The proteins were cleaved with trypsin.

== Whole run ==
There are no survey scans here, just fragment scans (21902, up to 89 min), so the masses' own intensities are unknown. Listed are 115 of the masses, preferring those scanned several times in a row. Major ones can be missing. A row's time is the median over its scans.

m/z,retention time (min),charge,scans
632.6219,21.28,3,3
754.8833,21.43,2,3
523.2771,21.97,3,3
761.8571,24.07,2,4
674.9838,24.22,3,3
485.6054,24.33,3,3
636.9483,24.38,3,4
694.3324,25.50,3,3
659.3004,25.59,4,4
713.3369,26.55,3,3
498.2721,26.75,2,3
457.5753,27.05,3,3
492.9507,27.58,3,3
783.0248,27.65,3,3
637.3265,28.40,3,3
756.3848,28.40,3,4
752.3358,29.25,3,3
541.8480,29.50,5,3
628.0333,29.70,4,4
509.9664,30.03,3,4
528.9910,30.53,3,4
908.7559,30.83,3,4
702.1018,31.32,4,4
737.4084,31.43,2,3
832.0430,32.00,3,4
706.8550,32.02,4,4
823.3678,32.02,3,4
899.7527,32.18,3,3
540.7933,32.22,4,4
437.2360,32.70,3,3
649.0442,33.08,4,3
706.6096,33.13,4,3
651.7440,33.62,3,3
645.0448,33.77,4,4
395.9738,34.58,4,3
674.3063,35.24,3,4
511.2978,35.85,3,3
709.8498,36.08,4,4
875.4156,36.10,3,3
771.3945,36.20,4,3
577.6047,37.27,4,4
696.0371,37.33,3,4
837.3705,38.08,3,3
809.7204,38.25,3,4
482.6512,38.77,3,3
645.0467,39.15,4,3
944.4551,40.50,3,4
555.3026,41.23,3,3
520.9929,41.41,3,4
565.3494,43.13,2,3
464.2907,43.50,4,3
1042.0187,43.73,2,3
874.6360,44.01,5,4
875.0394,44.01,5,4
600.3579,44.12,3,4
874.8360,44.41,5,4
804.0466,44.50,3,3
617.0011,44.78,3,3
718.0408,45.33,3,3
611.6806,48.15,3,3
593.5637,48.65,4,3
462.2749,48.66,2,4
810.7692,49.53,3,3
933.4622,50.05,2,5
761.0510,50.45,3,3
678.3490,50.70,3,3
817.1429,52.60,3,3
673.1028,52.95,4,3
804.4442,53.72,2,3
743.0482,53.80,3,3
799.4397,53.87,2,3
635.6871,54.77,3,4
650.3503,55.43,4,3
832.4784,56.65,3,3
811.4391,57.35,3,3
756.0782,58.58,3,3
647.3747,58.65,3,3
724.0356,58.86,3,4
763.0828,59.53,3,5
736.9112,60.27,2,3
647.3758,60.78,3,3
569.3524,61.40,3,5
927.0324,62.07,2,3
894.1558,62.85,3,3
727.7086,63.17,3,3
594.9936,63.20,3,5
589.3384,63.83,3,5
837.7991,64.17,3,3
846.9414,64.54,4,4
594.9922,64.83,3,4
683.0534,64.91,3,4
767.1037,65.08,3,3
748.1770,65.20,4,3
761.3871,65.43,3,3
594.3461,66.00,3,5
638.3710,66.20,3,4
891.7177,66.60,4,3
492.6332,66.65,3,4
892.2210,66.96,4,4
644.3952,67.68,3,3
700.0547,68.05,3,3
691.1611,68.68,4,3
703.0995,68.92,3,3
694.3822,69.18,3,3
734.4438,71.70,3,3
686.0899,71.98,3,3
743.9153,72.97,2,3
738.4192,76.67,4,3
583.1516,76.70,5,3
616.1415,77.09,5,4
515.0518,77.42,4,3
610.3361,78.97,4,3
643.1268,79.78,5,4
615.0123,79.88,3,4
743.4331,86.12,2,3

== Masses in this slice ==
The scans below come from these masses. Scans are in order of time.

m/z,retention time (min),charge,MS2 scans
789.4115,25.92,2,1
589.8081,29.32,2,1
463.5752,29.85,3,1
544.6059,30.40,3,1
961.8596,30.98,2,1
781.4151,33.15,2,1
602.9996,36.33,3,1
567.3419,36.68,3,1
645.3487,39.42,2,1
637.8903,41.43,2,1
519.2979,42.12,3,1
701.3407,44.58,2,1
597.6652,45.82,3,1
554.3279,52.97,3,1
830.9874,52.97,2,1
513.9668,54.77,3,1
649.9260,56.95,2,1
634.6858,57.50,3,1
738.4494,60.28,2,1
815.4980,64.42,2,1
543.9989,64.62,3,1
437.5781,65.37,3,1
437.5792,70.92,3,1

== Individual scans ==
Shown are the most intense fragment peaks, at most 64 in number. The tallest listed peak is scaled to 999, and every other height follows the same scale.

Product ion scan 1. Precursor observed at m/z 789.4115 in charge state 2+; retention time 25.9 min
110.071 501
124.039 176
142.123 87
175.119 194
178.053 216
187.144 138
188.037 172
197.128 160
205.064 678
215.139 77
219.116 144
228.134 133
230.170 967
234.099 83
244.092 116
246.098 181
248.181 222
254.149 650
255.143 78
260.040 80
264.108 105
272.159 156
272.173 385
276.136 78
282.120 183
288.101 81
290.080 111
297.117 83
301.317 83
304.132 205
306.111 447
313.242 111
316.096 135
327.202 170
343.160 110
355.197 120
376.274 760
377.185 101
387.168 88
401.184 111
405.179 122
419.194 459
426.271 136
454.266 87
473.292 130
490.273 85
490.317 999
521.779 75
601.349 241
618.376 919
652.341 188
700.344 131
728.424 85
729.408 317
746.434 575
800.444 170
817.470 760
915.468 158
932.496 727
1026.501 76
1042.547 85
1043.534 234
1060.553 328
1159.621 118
Fragment assignments:
376.274  y1
490.317  y2
618.376  y3
746.434  y4
817.470  y5
932.496  y6
1060.553  y7
1159.621  y8
215.139  b2
272.159  b3
419.194  b4
473.292  y2-NH3
601.349  y3-NH3
728.424  y4-H2O
729.408  y4-NH3
800.444  y5-NH3
915.468  y6-NH3
1042.547  y7-H2O
1043.534  y7-NH3
521.779  y7-H2O²⁺
197.128  b2-H2O
254.149  b3-H2O
355.197  b4-CH4SO
401.184  b4-H2O
454.266  b5-CH4SO
187.144  a2
205.064  internal GM(ox)
228.134  internal VQ
244.092  internal QD
288.101  internal TGM(ox)-H2O
304.132  internal GM(ox)V
306.111  internal TGM(ox)
343.160  internal VQD
405.179  internal TGM(ox)V
230.170  whole tag
Best match: LTGM(ox)VQDAQQNK(tmt)
Assignment confidence: 99%

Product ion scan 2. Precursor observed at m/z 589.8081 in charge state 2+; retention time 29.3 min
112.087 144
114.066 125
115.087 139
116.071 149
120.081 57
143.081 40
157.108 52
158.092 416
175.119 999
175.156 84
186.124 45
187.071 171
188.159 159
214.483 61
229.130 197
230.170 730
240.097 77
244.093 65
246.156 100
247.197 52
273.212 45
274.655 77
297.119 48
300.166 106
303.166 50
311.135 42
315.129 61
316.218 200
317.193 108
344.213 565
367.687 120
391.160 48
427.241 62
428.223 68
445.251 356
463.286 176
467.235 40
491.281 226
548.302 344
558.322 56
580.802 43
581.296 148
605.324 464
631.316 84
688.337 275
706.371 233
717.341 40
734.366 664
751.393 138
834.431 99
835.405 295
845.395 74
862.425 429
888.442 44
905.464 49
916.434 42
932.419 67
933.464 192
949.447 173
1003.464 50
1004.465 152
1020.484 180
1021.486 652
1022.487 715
Fragment assignments:
175.119  y1
246.156  y2
317.193  y3
445.251  y4
631.316  y6
688.337  y7
835.405  y8
344.213  b1
491.281  b2
548.302  b3
605.324  b4
734.366  b5
862.425  b6
933.464  b7
157.108  y1-H2O
158.092  y1-NH3
229.130  y2-NH3
300.166  y3-NH3
427.241  y4-H2O
428.223  y4-NH3
717.341  b5-NH3
845.395  b6-NH3
916.434  b7-NH3
316.218  a1
463.286  a2
706.371  a5
834.431  a6
905.464  a7
580.802  parent-H2O²⁺
581.296  parent-NH3²⁺
115.087  internal AA-CO
143.081  internal AA
187.071  internal GE
244.093  internal GGE
297.119  internal GEQ-H2O
315.129  internal GEQ
391.160  internal FGGE
112.087  immonium R-NH3
120.081  immonium F
230.170  whole tag
Best match: (tmt)-NFGGEQAAR
Assignment confidence: 99%

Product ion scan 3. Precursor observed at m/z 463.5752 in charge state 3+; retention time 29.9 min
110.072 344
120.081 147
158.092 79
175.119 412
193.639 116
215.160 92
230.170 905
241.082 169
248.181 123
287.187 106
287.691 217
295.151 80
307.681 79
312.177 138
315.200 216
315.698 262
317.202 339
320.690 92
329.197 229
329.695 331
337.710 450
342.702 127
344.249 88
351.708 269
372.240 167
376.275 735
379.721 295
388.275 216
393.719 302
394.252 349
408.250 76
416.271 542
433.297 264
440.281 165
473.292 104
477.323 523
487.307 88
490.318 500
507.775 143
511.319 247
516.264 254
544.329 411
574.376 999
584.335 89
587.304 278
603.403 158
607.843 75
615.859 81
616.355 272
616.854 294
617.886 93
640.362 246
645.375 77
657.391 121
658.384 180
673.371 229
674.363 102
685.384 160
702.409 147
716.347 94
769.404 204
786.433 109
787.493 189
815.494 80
Fragment assignments:
175.119  y1
312.177  y2
516.264  y4
587.304  y5
716.347  y6
317.202  b1
416.271  b2
544.329  b3
673.371  b4
158.092  y1-NH3
295.151  y2-NH3
388.275  a2
645.375  a4
110.072  immonium H
120.081  immonium F
230.170  whole tag
Best match: (tmt)-SVQEEAGFHR
Assignment confidence: 99%

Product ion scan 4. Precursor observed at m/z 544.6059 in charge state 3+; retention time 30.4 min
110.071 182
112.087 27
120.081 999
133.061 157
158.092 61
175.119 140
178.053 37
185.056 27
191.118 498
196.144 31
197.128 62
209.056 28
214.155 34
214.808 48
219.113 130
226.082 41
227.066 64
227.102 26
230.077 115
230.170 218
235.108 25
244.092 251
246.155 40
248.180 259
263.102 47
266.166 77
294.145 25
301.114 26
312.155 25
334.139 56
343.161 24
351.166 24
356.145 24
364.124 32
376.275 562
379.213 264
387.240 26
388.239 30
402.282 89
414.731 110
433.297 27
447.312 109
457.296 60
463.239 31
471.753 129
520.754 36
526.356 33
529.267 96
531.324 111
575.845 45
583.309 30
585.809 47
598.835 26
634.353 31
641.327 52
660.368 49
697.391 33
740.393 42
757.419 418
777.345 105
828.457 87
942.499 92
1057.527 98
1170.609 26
Fragment assignments: no ion series assigned
Best match: no peptide assigned

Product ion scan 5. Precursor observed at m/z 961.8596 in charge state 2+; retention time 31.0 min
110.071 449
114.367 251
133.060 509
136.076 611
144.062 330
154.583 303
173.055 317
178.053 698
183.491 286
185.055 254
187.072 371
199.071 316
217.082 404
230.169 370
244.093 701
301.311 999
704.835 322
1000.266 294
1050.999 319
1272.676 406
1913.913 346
Fragment assignments: no ion series assigned
Best match: no confident match

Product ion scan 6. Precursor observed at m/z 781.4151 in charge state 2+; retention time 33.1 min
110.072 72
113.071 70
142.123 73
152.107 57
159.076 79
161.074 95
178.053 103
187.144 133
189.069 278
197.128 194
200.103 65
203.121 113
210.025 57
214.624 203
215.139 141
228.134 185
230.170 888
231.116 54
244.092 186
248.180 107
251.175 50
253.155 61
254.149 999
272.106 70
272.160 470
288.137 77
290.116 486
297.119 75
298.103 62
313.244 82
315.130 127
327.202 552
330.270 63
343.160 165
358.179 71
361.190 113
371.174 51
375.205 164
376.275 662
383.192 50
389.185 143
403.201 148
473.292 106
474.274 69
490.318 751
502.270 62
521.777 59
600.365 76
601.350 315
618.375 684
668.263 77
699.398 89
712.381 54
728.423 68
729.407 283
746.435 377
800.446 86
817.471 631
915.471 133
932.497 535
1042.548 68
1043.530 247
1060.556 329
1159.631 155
Relative to scan 1, this peptide measures about 15.99 Da lighter. Recurring here: that scan's y1, y2, y3, y4, y5, y6, y7 and y8. Moved by the same mass: scan 1's b4 to 403.201.
Fragment assignments:
376.275  y1
490.318  y2
618.375  y3
746.435  y4
817.471  y5
932.497  y6
1060.556  y7
1159.631  y8
215.139  b2
272.160  b3
403.201  b4
502.270  b5
473.292  y2-NH3
600.365  y3-H2O
601.350  y3-NH3
728.423  y4-H2O
729.407  y4-NH3
800.446  y5-NH3
915.471  y6-NH3
1042.548  y7-H2O
1043.530  y7-NH3
521.777  y7-H2O²⁺
197.128  b2-H2O
254.149  b3-H2O
187.144  a2
375.205  a4
474.274  a5
159.076  internal TG
161.074  internal GM-CO
189.069  internal GM
200.103  internal AQ
203.121  internal MV-CO
228.134  internal VQ
231.116  internal MV
244.092  internal QD
272.106  internal TGM-H2O
288.137  internal GMV
290.116  internal TGM
315.130  internal QDA
343.160  internal VQD
389.185  internal TGMV
230.170  whole tag
Best match: LTGMVQDAQQNK(tmt)
Assignment confidence: 99%

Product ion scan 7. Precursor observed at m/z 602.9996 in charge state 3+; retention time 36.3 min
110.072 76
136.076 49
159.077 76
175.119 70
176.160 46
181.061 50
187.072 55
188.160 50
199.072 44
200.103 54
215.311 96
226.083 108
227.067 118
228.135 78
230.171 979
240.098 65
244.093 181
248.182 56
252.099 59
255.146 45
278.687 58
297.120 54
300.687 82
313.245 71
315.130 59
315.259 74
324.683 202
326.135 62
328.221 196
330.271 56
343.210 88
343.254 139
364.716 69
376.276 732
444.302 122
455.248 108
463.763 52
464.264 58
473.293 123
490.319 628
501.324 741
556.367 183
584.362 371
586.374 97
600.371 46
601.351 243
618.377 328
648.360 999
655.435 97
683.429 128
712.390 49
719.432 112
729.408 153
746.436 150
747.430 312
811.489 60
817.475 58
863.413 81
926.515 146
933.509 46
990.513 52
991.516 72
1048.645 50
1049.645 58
Compared with scan 1, the neutral mass is about 229.17 Da heavier. The peaks in common include that scan's y1, y2, y3, y4 and y5. Moved by the same mass: scan 1's b2 to 444.302, b3 to 501.324, b4 to 648.360.
Fragment assignments:
376.276  y1
490.319  y2
618.377  y3
746.436  y4
817.475  y5
343.254  b1
444.302  b2
501.324  b3
648.360  b4
747.430  b5
990.513  b7
473.293  y2-NH3
600.371  y3-H2O
601.351  y3-NH3
584.362  b4-CH4SO
683.429  b5-CH4SO
811.489  b6-CH4SO
926.515  b7-CH4SO
315.259  a1
719.432  a5
159.077  internal TG
187.072  internal DA
200.103  internal AQ
228.135  internal VQ
244.093  internal QD
315.130  internal QDA
230.171  whole tag
Best match: (tmt)-LTGM(ox)VQDAQQNK(tmt)
Assignment confidence: 99%

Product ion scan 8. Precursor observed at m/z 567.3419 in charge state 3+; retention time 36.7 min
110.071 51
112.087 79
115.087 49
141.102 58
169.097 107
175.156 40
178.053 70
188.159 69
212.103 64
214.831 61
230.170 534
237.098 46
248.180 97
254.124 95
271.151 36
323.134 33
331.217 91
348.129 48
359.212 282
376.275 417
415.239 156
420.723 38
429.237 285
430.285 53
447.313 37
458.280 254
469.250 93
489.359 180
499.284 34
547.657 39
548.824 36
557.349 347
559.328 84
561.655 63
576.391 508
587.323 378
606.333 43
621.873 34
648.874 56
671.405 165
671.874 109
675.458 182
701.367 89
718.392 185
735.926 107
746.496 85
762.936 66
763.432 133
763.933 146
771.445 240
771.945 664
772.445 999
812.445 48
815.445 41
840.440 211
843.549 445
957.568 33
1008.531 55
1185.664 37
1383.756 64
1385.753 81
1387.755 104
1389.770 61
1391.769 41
Fragment assignments:
376.275  y1
489.359  y2
576.391  y3
675.458  y4
746.496  y5
843.549  y6
557.349  y8²⁺
621.873  y9²⁺
671.405  y10²⁺
359.212  b1
458.280  b2
587.323  b3
701.367  b4
429.237  b5²⁺
606.333  b9²⁺
840.440  b5-NH3
420.723  b5-NH3²⁺
469.250  b6-NH3²⁺
1008.531  b7-NH3
331.217  a1
430.285  a2
559.328  a3
141.102  internal PA-CO
169.097  internal PA
271.151  internal NR
112.087  immonium R-NH3
230.170  whole tag
Best match: (tmt)-EVENRPAVSLK(tmt)
Assignment confidence: 99%

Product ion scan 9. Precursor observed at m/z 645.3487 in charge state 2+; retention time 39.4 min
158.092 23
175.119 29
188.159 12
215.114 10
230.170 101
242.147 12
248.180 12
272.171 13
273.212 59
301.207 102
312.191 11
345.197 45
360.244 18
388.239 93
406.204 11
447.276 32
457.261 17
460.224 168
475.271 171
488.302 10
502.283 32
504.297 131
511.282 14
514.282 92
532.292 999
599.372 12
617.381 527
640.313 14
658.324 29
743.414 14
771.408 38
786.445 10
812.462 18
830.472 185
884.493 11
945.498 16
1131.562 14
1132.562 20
Fragment assignments:
175.119  y1
406.204  y4
830.472  y8
945.498  y9
345.197  b1
460.224  b2
658.324  b4
771.408  b5
884.493  b6
158.092  y1-NH3
215.114  y2-NH3
812.462  y8-H2O
640.313  b4-H2O
743.414  a5
230.170  whole tag
Best match: (tmt)-DDPTLLSSGR
Assignment confidence: 99%

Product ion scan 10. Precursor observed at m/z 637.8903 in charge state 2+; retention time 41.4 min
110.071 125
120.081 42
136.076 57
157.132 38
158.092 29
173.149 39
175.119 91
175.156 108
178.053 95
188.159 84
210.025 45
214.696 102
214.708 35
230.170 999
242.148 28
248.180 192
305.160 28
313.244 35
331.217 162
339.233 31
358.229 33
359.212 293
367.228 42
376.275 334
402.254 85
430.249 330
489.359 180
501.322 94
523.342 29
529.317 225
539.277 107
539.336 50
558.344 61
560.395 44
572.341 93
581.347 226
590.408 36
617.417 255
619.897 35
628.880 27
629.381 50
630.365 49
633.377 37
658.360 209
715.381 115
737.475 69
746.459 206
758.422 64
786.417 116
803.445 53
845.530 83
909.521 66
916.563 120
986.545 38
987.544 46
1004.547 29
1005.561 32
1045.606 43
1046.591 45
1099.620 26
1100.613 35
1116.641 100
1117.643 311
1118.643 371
Fragment assignments:
489.359  y2
560.395  y3
617.417  y4
746.459  y5
845.530  y6
916.563  y7
359.212  b1
430.249  b2
529.317  b3
658.360  b4
715.381  b5
786.417  b6
572.341  b7²⁺
331.217  a1
402.254  a2
501.322  a3
630.365  a4
758.422  a6
628.880  parent-H2O²⁺
629.381  parent-NH3²⁺
230.170  whole tag
Best match: (tmt)-EAVEGAK(tmt)L
Assignment confidence: 99%
Looks chimeric with: (tmt)-HGDFTIK(tmt), charge 2, m/z 638.38; its peaks: y1 376.275, b3 539.277, y3 590.408, y4 737.475, y6 909.521

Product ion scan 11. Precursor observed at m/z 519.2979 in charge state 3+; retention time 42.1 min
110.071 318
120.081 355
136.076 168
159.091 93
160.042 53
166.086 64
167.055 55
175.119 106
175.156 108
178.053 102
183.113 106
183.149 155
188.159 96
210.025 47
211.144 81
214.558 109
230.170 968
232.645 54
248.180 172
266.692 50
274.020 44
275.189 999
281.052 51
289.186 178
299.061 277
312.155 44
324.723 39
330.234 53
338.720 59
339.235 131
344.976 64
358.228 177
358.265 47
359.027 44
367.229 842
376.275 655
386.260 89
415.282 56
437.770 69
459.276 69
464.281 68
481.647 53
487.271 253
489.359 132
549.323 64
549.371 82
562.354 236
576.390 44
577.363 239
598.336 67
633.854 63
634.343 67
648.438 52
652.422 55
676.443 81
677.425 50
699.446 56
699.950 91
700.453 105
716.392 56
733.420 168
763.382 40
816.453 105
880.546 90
Fragment assignments:
376.275  y1
562.354  y2
733.420  y4
367.229  b1
464.281  b2
232.645  b2²⁺
577.363  b3
289.186  b3²⁺
338.720  b4²⁺
358.265  y1-H2O
716.392  y4-NH3
816.453  y5-CH4SO
339.235  a1
549.371  a3
110.071  immonium H
159.091  immonium W
230.170  whole tag
Best match: (tmt)-HPLVM(ox)GNWK(tmt)
Assignment confidence: 99%

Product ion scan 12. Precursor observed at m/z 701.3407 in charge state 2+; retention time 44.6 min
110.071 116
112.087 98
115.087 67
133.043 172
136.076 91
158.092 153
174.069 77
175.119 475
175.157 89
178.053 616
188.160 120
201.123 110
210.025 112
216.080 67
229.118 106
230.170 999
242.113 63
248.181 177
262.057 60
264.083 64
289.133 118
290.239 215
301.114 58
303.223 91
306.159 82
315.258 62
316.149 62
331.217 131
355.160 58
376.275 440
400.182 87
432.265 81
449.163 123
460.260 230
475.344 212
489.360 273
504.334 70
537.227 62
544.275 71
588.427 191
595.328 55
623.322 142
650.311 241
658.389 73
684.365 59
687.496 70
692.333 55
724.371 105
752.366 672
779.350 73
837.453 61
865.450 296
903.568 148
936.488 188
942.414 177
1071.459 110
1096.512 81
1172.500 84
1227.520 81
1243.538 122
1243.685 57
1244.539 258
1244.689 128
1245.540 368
Fragment assignments:
175.119  y1
306.159  y2
537.227  y4
650.311  y5
779.350  y6
942.414  y7
1071.459  y8
331.217  b1
460.260  b2
623.322  b3
752.366  b4
865.450  b5
936.488  b6
1096.512  b7
158.092  y1-NH3
289.133  y2-NH3
449.163  y3-NH3
303.223  a1
432.265  a2
595.328  a3
724.371  a4
837.453  a5
692.333  parent-H2O²⁺
112.087  immonium R-NH3
133.043  immonium C(cam)
136.076  immonium Y
230.170  whole tag
Best match: (tmt)-TEYELAC(cam)MR
Assignment confidence: 99%

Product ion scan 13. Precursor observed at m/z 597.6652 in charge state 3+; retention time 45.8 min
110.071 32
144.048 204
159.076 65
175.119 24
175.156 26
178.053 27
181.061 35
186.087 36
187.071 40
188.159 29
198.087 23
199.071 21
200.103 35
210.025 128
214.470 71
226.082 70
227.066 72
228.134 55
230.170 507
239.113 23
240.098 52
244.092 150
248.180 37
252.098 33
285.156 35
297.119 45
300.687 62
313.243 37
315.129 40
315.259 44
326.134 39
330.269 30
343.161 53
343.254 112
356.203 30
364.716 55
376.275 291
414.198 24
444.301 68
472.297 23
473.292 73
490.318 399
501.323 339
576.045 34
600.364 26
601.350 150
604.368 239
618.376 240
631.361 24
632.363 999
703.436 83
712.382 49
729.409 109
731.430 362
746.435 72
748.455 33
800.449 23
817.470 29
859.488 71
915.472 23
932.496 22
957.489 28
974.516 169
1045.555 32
Relative to scan 6, the neutral mass is about 229.16 Da heavier. The peaks in common include scan 6's y1, y2, y3, y4, y5 and y6. Shifted by that mass: that scan's b2 to 444.301, b3 to 501.323, b4 to 632.363, b5 to 731.430.
Fragment assignments:
376.275  y1
490.318  y2
618.376  y3
746.435  y4
817.470  y5
932.496  y6
343.254  b1
444.301  b2
501.323  b3
632.363  b4
731.430  b5
859.488  b6
974.516  b7
1045.555  b8
473.292  y2-NH3
600.364  y3-H2O
601.350  y3-NH3
729.409  y4-NH3
800.449  y5-NH3
915.472  y6-NH3
957.489  b7-NH3
315.259  a1
604.368  a4
703.436  a5
159.076  internal TG
187.071  internal DA
200.103  internal AQ
228.134  internal VQ
244.092  internal QD
315.129  internal QDA
343.161  internal VQD
414.198  internal VQDA
230.170  whole tag
Best match: (tmt)-LTGMVQDAQQNK(tmt)
Assignment confidence: 99%

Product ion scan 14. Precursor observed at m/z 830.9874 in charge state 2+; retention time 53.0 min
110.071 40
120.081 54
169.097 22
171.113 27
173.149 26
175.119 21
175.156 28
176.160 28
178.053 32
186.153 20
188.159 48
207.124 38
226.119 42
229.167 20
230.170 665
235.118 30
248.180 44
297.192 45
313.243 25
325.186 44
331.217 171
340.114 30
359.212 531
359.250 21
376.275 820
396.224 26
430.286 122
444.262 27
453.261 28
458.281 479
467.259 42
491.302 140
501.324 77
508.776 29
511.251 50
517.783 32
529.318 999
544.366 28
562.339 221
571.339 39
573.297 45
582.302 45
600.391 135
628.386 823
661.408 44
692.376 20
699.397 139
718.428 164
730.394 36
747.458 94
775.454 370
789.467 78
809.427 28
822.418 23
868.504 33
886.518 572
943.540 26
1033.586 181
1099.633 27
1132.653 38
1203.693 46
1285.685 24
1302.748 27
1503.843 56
Fragment assignments:
376.275  y1
491.302  y2
562.339  y3
661.408  y4
718.428  y5
789.467  y6
886.518  y7
1033.586  y8
1132.653  y9
1203.693  y10
359.212  b1
458.281  b2
529.318  b3
628.386  b4
775.454  b5
943.540  b7
1099.633  b9
359.250  y1-NH3
868.504  y7-H2O
331.217  a1
430.286  a2
501.324  a3
600.391  a4
747.458  a5
169.097  internal PA
171.113  internal VA
226.119  internal PAG
325.186  internal PAGV
396.224  internal PAGVA
511.251  internal PAGVAD
120.081  immonium F
230.170  whole tag
Best match: (tmt)-EVAVFPAGVADK(tmt)
Assignment confidence: 99%

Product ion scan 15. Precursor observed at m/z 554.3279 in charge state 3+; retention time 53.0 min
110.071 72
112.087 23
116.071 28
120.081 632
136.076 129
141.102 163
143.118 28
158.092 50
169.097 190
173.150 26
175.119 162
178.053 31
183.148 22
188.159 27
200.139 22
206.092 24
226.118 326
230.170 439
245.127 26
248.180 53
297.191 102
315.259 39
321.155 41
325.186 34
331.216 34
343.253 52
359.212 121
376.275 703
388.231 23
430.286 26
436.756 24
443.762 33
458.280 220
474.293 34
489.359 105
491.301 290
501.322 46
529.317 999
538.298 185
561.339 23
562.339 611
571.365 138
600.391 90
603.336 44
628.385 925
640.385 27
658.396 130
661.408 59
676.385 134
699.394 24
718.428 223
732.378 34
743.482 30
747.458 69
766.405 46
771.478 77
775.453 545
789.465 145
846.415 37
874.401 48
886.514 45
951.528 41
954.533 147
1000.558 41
Same neutral mass as scan 14, at another charge and at about the same time. Recurring here: scan 14's b5, y1, y2, y3, y4, y5, y6 and y7.
Fragment assignments:
376.275  y1
491.301  y2
562.339  y3
661.408  y4
718.428  y5
789.465  y6
886.514  y7
443.762  y7²⁺
359.212  b1
458.280  b2
529.317  b3
628.385  b4
775.453  b5
1000.558  b8
331.216  a1
430.286  a2
501.322  a3
600.391  a4
747.458  a5
141.102  internal PA-CO
169.097  internal PA
226.118  internal PAG
245.127  internal FP
325.186  internal PAGV
120.081  immonium F
230.170  whole tag
Best match: (tmt)-EVAVFPAGVADK(tmt)
Assignment confidence: 99%

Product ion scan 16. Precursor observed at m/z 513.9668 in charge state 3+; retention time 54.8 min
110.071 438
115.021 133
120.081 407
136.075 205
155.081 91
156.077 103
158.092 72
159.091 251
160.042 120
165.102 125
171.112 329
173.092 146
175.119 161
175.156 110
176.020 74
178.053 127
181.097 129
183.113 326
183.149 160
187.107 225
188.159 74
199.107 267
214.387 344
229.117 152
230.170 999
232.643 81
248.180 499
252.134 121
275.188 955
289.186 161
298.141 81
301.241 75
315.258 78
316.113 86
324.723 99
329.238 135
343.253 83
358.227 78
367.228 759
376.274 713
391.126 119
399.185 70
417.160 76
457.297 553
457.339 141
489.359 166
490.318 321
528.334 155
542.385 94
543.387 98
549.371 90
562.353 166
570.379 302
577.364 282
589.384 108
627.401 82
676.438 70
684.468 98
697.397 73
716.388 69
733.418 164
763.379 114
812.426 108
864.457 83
Compared with scan 11, the neutral mass is about 15.99 Da lighter. Shared peaks include scan 11's b1, b2²⁺, b3, b3²⁺, y1, y2 and y4.
Fragment assignments:
376.274  y1
562.353  y2
733.418  y4
864.457  y5
367.228  b1
232.643  b2²⁺
577.364  b3
289.186  b3²⁺
676.438  b4
716.388  y4-NH3
549.371  a3
110.071  immonium H
159.091  immonium W
230.170  whole tag
Best match: (tmt)-HPLVMGNWK(tmt)
Assignment confidence: 99%

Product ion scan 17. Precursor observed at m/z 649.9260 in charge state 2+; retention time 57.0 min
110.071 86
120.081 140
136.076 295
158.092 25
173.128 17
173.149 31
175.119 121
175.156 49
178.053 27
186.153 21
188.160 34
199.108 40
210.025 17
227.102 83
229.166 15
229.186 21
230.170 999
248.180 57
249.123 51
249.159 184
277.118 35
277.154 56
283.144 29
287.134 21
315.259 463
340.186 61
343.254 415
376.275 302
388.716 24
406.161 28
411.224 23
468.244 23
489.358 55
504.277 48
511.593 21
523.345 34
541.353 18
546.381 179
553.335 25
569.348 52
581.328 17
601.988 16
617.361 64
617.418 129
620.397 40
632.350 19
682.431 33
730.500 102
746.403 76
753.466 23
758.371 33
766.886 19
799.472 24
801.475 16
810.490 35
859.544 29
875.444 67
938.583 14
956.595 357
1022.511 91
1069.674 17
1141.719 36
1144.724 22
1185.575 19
Fragment assignments:
376.275  y1
489.358  y2
546.381  y3
617.418  y4
730.500  y5
859.544  y6
956.595  y7
343.254  b1
569.348  b3
682.431  b4
753.466  b5
810.490  b6
938.583  y7-H2O
315.259  a1
541.353  a3
199.108  internal PE-CO
227.102  internal PE
340.186  internal PEL
411.224  internal PELA
468.244  internal PELAG
581.328  internal PELAGI
230.170  whole tag
Best match: (tmt)-IPELAGIK(tmt)
Assignment confidence: 99%

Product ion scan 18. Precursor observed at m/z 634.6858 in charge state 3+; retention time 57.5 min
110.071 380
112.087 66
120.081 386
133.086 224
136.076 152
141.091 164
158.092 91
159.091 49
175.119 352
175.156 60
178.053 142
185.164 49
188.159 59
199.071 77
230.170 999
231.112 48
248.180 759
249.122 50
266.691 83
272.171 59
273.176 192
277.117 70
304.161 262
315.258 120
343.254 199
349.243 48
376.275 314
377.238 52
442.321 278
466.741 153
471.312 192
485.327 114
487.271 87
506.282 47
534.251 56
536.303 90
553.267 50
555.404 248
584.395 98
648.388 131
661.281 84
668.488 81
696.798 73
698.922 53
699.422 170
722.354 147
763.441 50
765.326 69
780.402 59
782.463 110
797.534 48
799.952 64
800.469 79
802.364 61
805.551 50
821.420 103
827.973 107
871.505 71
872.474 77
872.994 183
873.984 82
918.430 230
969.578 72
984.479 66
Fragment assignments: no ion series assigned
Best match: unknown

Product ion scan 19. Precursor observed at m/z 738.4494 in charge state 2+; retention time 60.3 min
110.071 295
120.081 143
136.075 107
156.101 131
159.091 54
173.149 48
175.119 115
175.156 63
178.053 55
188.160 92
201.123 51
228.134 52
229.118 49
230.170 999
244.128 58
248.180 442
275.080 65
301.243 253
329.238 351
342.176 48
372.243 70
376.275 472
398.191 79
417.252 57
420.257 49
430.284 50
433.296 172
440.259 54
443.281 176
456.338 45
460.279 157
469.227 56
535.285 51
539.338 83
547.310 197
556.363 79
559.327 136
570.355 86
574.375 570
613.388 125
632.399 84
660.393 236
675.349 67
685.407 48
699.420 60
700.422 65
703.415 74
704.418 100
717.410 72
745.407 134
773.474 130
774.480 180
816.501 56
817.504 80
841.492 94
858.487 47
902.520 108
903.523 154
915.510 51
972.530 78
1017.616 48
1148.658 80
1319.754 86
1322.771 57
Fragment assignments:
376.275  y1
574.375  y3
703.415  y4
816.501  y5
329.238  b1
460.279  b2
547.310  b3
660.393  b4
773.474  b5
902.520  b6
556.363  y3-H2O
685.407  y4-H2O
301.243  a1
632.399  a4
230.170  whole tag
Best match: (tmt)-VMSLLEPTK(tmt)
Assignment confidence: 99%

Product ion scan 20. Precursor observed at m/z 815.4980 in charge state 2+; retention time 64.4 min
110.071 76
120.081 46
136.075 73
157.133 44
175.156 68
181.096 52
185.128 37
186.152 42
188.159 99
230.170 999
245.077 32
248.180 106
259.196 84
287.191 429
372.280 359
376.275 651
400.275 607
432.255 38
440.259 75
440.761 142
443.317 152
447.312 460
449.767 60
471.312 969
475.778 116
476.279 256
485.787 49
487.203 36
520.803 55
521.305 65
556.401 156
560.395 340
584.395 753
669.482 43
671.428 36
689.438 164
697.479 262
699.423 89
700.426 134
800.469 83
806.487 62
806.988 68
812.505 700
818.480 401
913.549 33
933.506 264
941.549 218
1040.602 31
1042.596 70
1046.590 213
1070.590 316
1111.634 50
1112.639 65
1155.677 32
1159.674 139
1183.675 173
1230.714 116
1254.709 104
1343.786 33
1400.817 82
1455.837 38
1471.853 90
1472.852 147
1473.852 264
Fragment assignments:
376.275  y1
447.312  y2
560.395  y3
689.438  y4
818.480  y5
933.506  y6
1046.590  y7
1159.674  y8
1230.714  y9
1343.786  y10
287.191  b1
400.275  b2
471.312  b3
584.395  b4
697.479  b5
812.505  b6
941.549  b7
1070.590  b8
1183.675  b9
1254.709  b10
671.428  y4-H2O
800.469  y5-H2O
259.196  a1
372.280  a2
443.317  a3
556.401  a4
669.482  a5
913.549  a7
1042.596  a8
1155.677  a9
806.487  parent-H2O²⁺
157.133  internal LA-CO
185.128  internal LA
245.077  internal DE
487.203  internal LDEE
230.170  whole tag
806.988  parent-H2O²⁺ M+1
Best match: (tmt)-GLALLDEELAK(tmt)
Assignment confidence: 99%

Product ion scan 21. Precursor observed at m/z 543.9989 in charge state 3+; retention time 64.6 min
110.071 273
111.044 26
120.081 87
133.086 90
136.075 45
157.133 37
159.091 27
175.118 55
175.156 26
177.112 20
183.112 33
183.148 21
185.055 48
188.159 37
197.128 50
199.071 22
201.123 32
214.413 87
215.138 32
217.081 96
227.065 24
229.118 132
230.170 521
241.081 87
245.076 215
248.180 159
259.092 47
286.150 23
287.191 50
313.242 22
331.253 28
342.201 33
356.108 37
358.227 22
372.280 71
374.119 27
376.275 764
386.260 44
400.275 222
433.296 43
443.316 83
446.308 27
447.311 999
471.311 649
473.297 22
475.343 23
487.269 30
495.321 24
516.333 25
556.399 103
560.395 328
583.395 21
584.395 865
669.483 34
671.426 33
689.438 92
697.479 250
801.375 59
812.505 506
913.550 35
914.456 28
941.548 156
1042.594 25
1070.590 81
Same neutral mass as scan 20, in a different charge state and at about the same time. The peaks in common include scan 20's b5, b6, b7, b8, y1, y2, y3 and y4.
Fragment assignments:
376.275  y1
447.311  y2
560.395  y3
689.438  y4
287.191  b1
400.275  b2
471.311  b3
584.395  b4
697.479  b5
812.505  b6
941.548  b7
1070.590  b8
671.426  y4-H2O
372.280  a2
443.316  a3
556.399  a4
669.483  a5
913.550  a7
1042.594  a8
201.123  internal LD-CO
217.081  internal DE-CO
227.065  internal DE-H2O
229.118  internal LD
241.081  internal EE-H2O
245.076  internal DE
259.092  internal EE
342.201  internal LLD
356.108  internal DEE-H2O
374.119  internal DEE
230.170  whole tag
Best match: (tmt)-GLALLDEELAK(tmt)
Assignment confidence: 99%

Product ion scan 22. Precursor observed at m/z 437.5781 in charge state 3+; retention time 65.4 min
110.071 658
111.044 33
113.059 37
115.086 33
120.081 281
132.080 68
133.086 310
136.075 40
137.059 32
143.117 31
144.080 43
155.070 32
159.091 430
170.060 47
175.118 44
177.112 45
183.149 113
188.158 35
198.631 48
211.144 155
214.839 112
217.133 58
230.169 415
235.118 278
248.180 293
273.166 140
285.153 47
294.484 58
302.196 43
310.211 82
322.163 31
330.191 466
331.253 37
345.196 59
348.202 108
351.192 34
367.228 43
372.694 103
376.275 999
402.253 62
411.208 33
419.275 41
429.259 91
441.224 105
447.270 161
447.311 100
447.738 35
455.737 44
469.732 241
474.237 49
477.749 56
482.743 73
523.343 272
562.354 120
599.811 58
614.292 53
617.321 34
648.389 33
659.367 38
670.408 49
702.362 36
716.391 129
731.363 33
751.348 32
Compared with scan 16, the neutral mass is about 229.17 Da lighter. Shared peaks include that scan's y1 and y2. Shifted by that mass: that scan's b3 to 348.202, b4 to 447.270.
Fragment assignments:
376.275  y1
562.354  y2
235.118  b2
348.202  b3
447.270  b4
273.166  y2-NH3²⁺
659.367  y3-NH3
716.391  y4-NH3
330.191  b3-H2O
429.259  b4-H2O
617.321  b6-H2O
731.363  b7-H2O
419.275  a4
183.149  internal PL-CO
211.144  internal PL
310.211  internal PLV
110.071  immonium H
159.091  immonium W
230.169  whole tag
Best match: HPLVMGNWK(tmt)
Assignment confidence: 98%

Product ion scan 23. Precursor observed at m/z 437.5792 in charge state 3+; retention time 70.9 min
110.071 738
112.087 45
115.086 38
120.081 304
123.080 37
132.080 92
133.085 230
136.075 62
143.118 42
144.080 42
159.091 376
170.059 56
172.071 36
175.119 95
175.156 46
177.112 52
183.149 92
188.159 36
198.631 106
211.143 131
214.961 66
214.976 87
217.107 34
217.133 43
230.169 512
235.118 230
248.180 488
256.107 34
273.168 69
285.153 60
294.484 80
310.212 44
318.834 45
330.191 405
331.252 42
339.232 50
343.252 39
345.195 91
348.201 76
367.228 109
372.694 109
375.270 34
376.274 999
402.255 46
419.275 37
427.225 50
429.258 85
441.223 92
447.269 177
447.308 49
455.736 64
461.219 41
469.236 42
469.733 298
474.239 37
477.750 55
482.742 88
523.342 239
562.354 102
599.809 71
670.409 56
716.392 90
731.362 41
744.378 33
Same precursor as scan 22, but 6 min later. Recurring here: scan 22's b2, b3, b4, y1 and y2.
Fragment assignments:
376.274  y1
562.354  y2
235.118  b2
348.201  b3
447.269  b4
273.168  y2-NH3²⁺
716.392  y4-NH3
217.107  b2-H2O
330.191  b3-H2O
429.258  b4-H2O
731.362  b7-H2O
419.275  a4
172.071  internal GN
183.149  internal PL-CO
211.143  internal PL
310.212  internal PLV
110.071  immonium H
159.091  immonium W
230.169  whole tag
Best match: HPLVMGNWK(tmt)
Assignment confidence: 99%

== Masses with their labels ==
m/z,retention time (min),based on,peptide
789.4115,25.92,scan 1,LTGM(ox)VQDAQQNK(tmt)
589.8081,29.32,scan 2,(tmt)-NFGGEQAAR
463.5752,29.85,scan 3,(tmt)-SVQEEAGFHR
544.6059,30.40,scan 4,unknown
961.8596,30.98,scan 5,unknown
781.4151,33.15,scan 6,LTGMVQDAQQNK(tmt)
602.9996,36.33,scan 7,(tmt)-LTGM(ox)VQDAQQNK(tmt)
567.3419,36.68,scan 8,(tmt)-EVENRPAVSLK(tmt)
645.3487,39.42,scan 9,(tmt)-DDPTLLSSGR
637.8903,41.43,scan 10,(tmt)-EAVEGAK(tmt)L
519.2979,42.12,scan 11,(tmt)-HPLVM(ox)GNWK(tmt)
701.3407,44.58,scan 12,(tmt)-TEYELAC(cam)MR
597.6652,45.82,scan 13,(tmt)-LTGMVQDAQQNK(tmt)
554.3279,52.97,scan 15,(tmt)-EVAVFPAGVADK(tmt)
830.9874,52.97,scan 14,(tmt)-EVAVFPAGVADK(tmt)
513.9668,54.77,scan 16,(tmt)-HPLVMGNWK(tmt)
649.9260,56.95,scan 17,(tmt)-IPELAGIK(tmt)
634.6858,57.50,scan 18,unknown
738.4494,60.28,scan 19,(tmt)-VMSLLEPTK(tmt)
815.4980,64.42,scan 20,(tmt)-GLALLDEELAK(tmt)
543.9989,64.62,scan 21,(tmt)-GLALLDEELAK(tmt)
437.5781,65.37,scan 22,HPLVMGNWK(tmt)
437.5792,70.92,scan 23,HPLVMGNWK(tmt)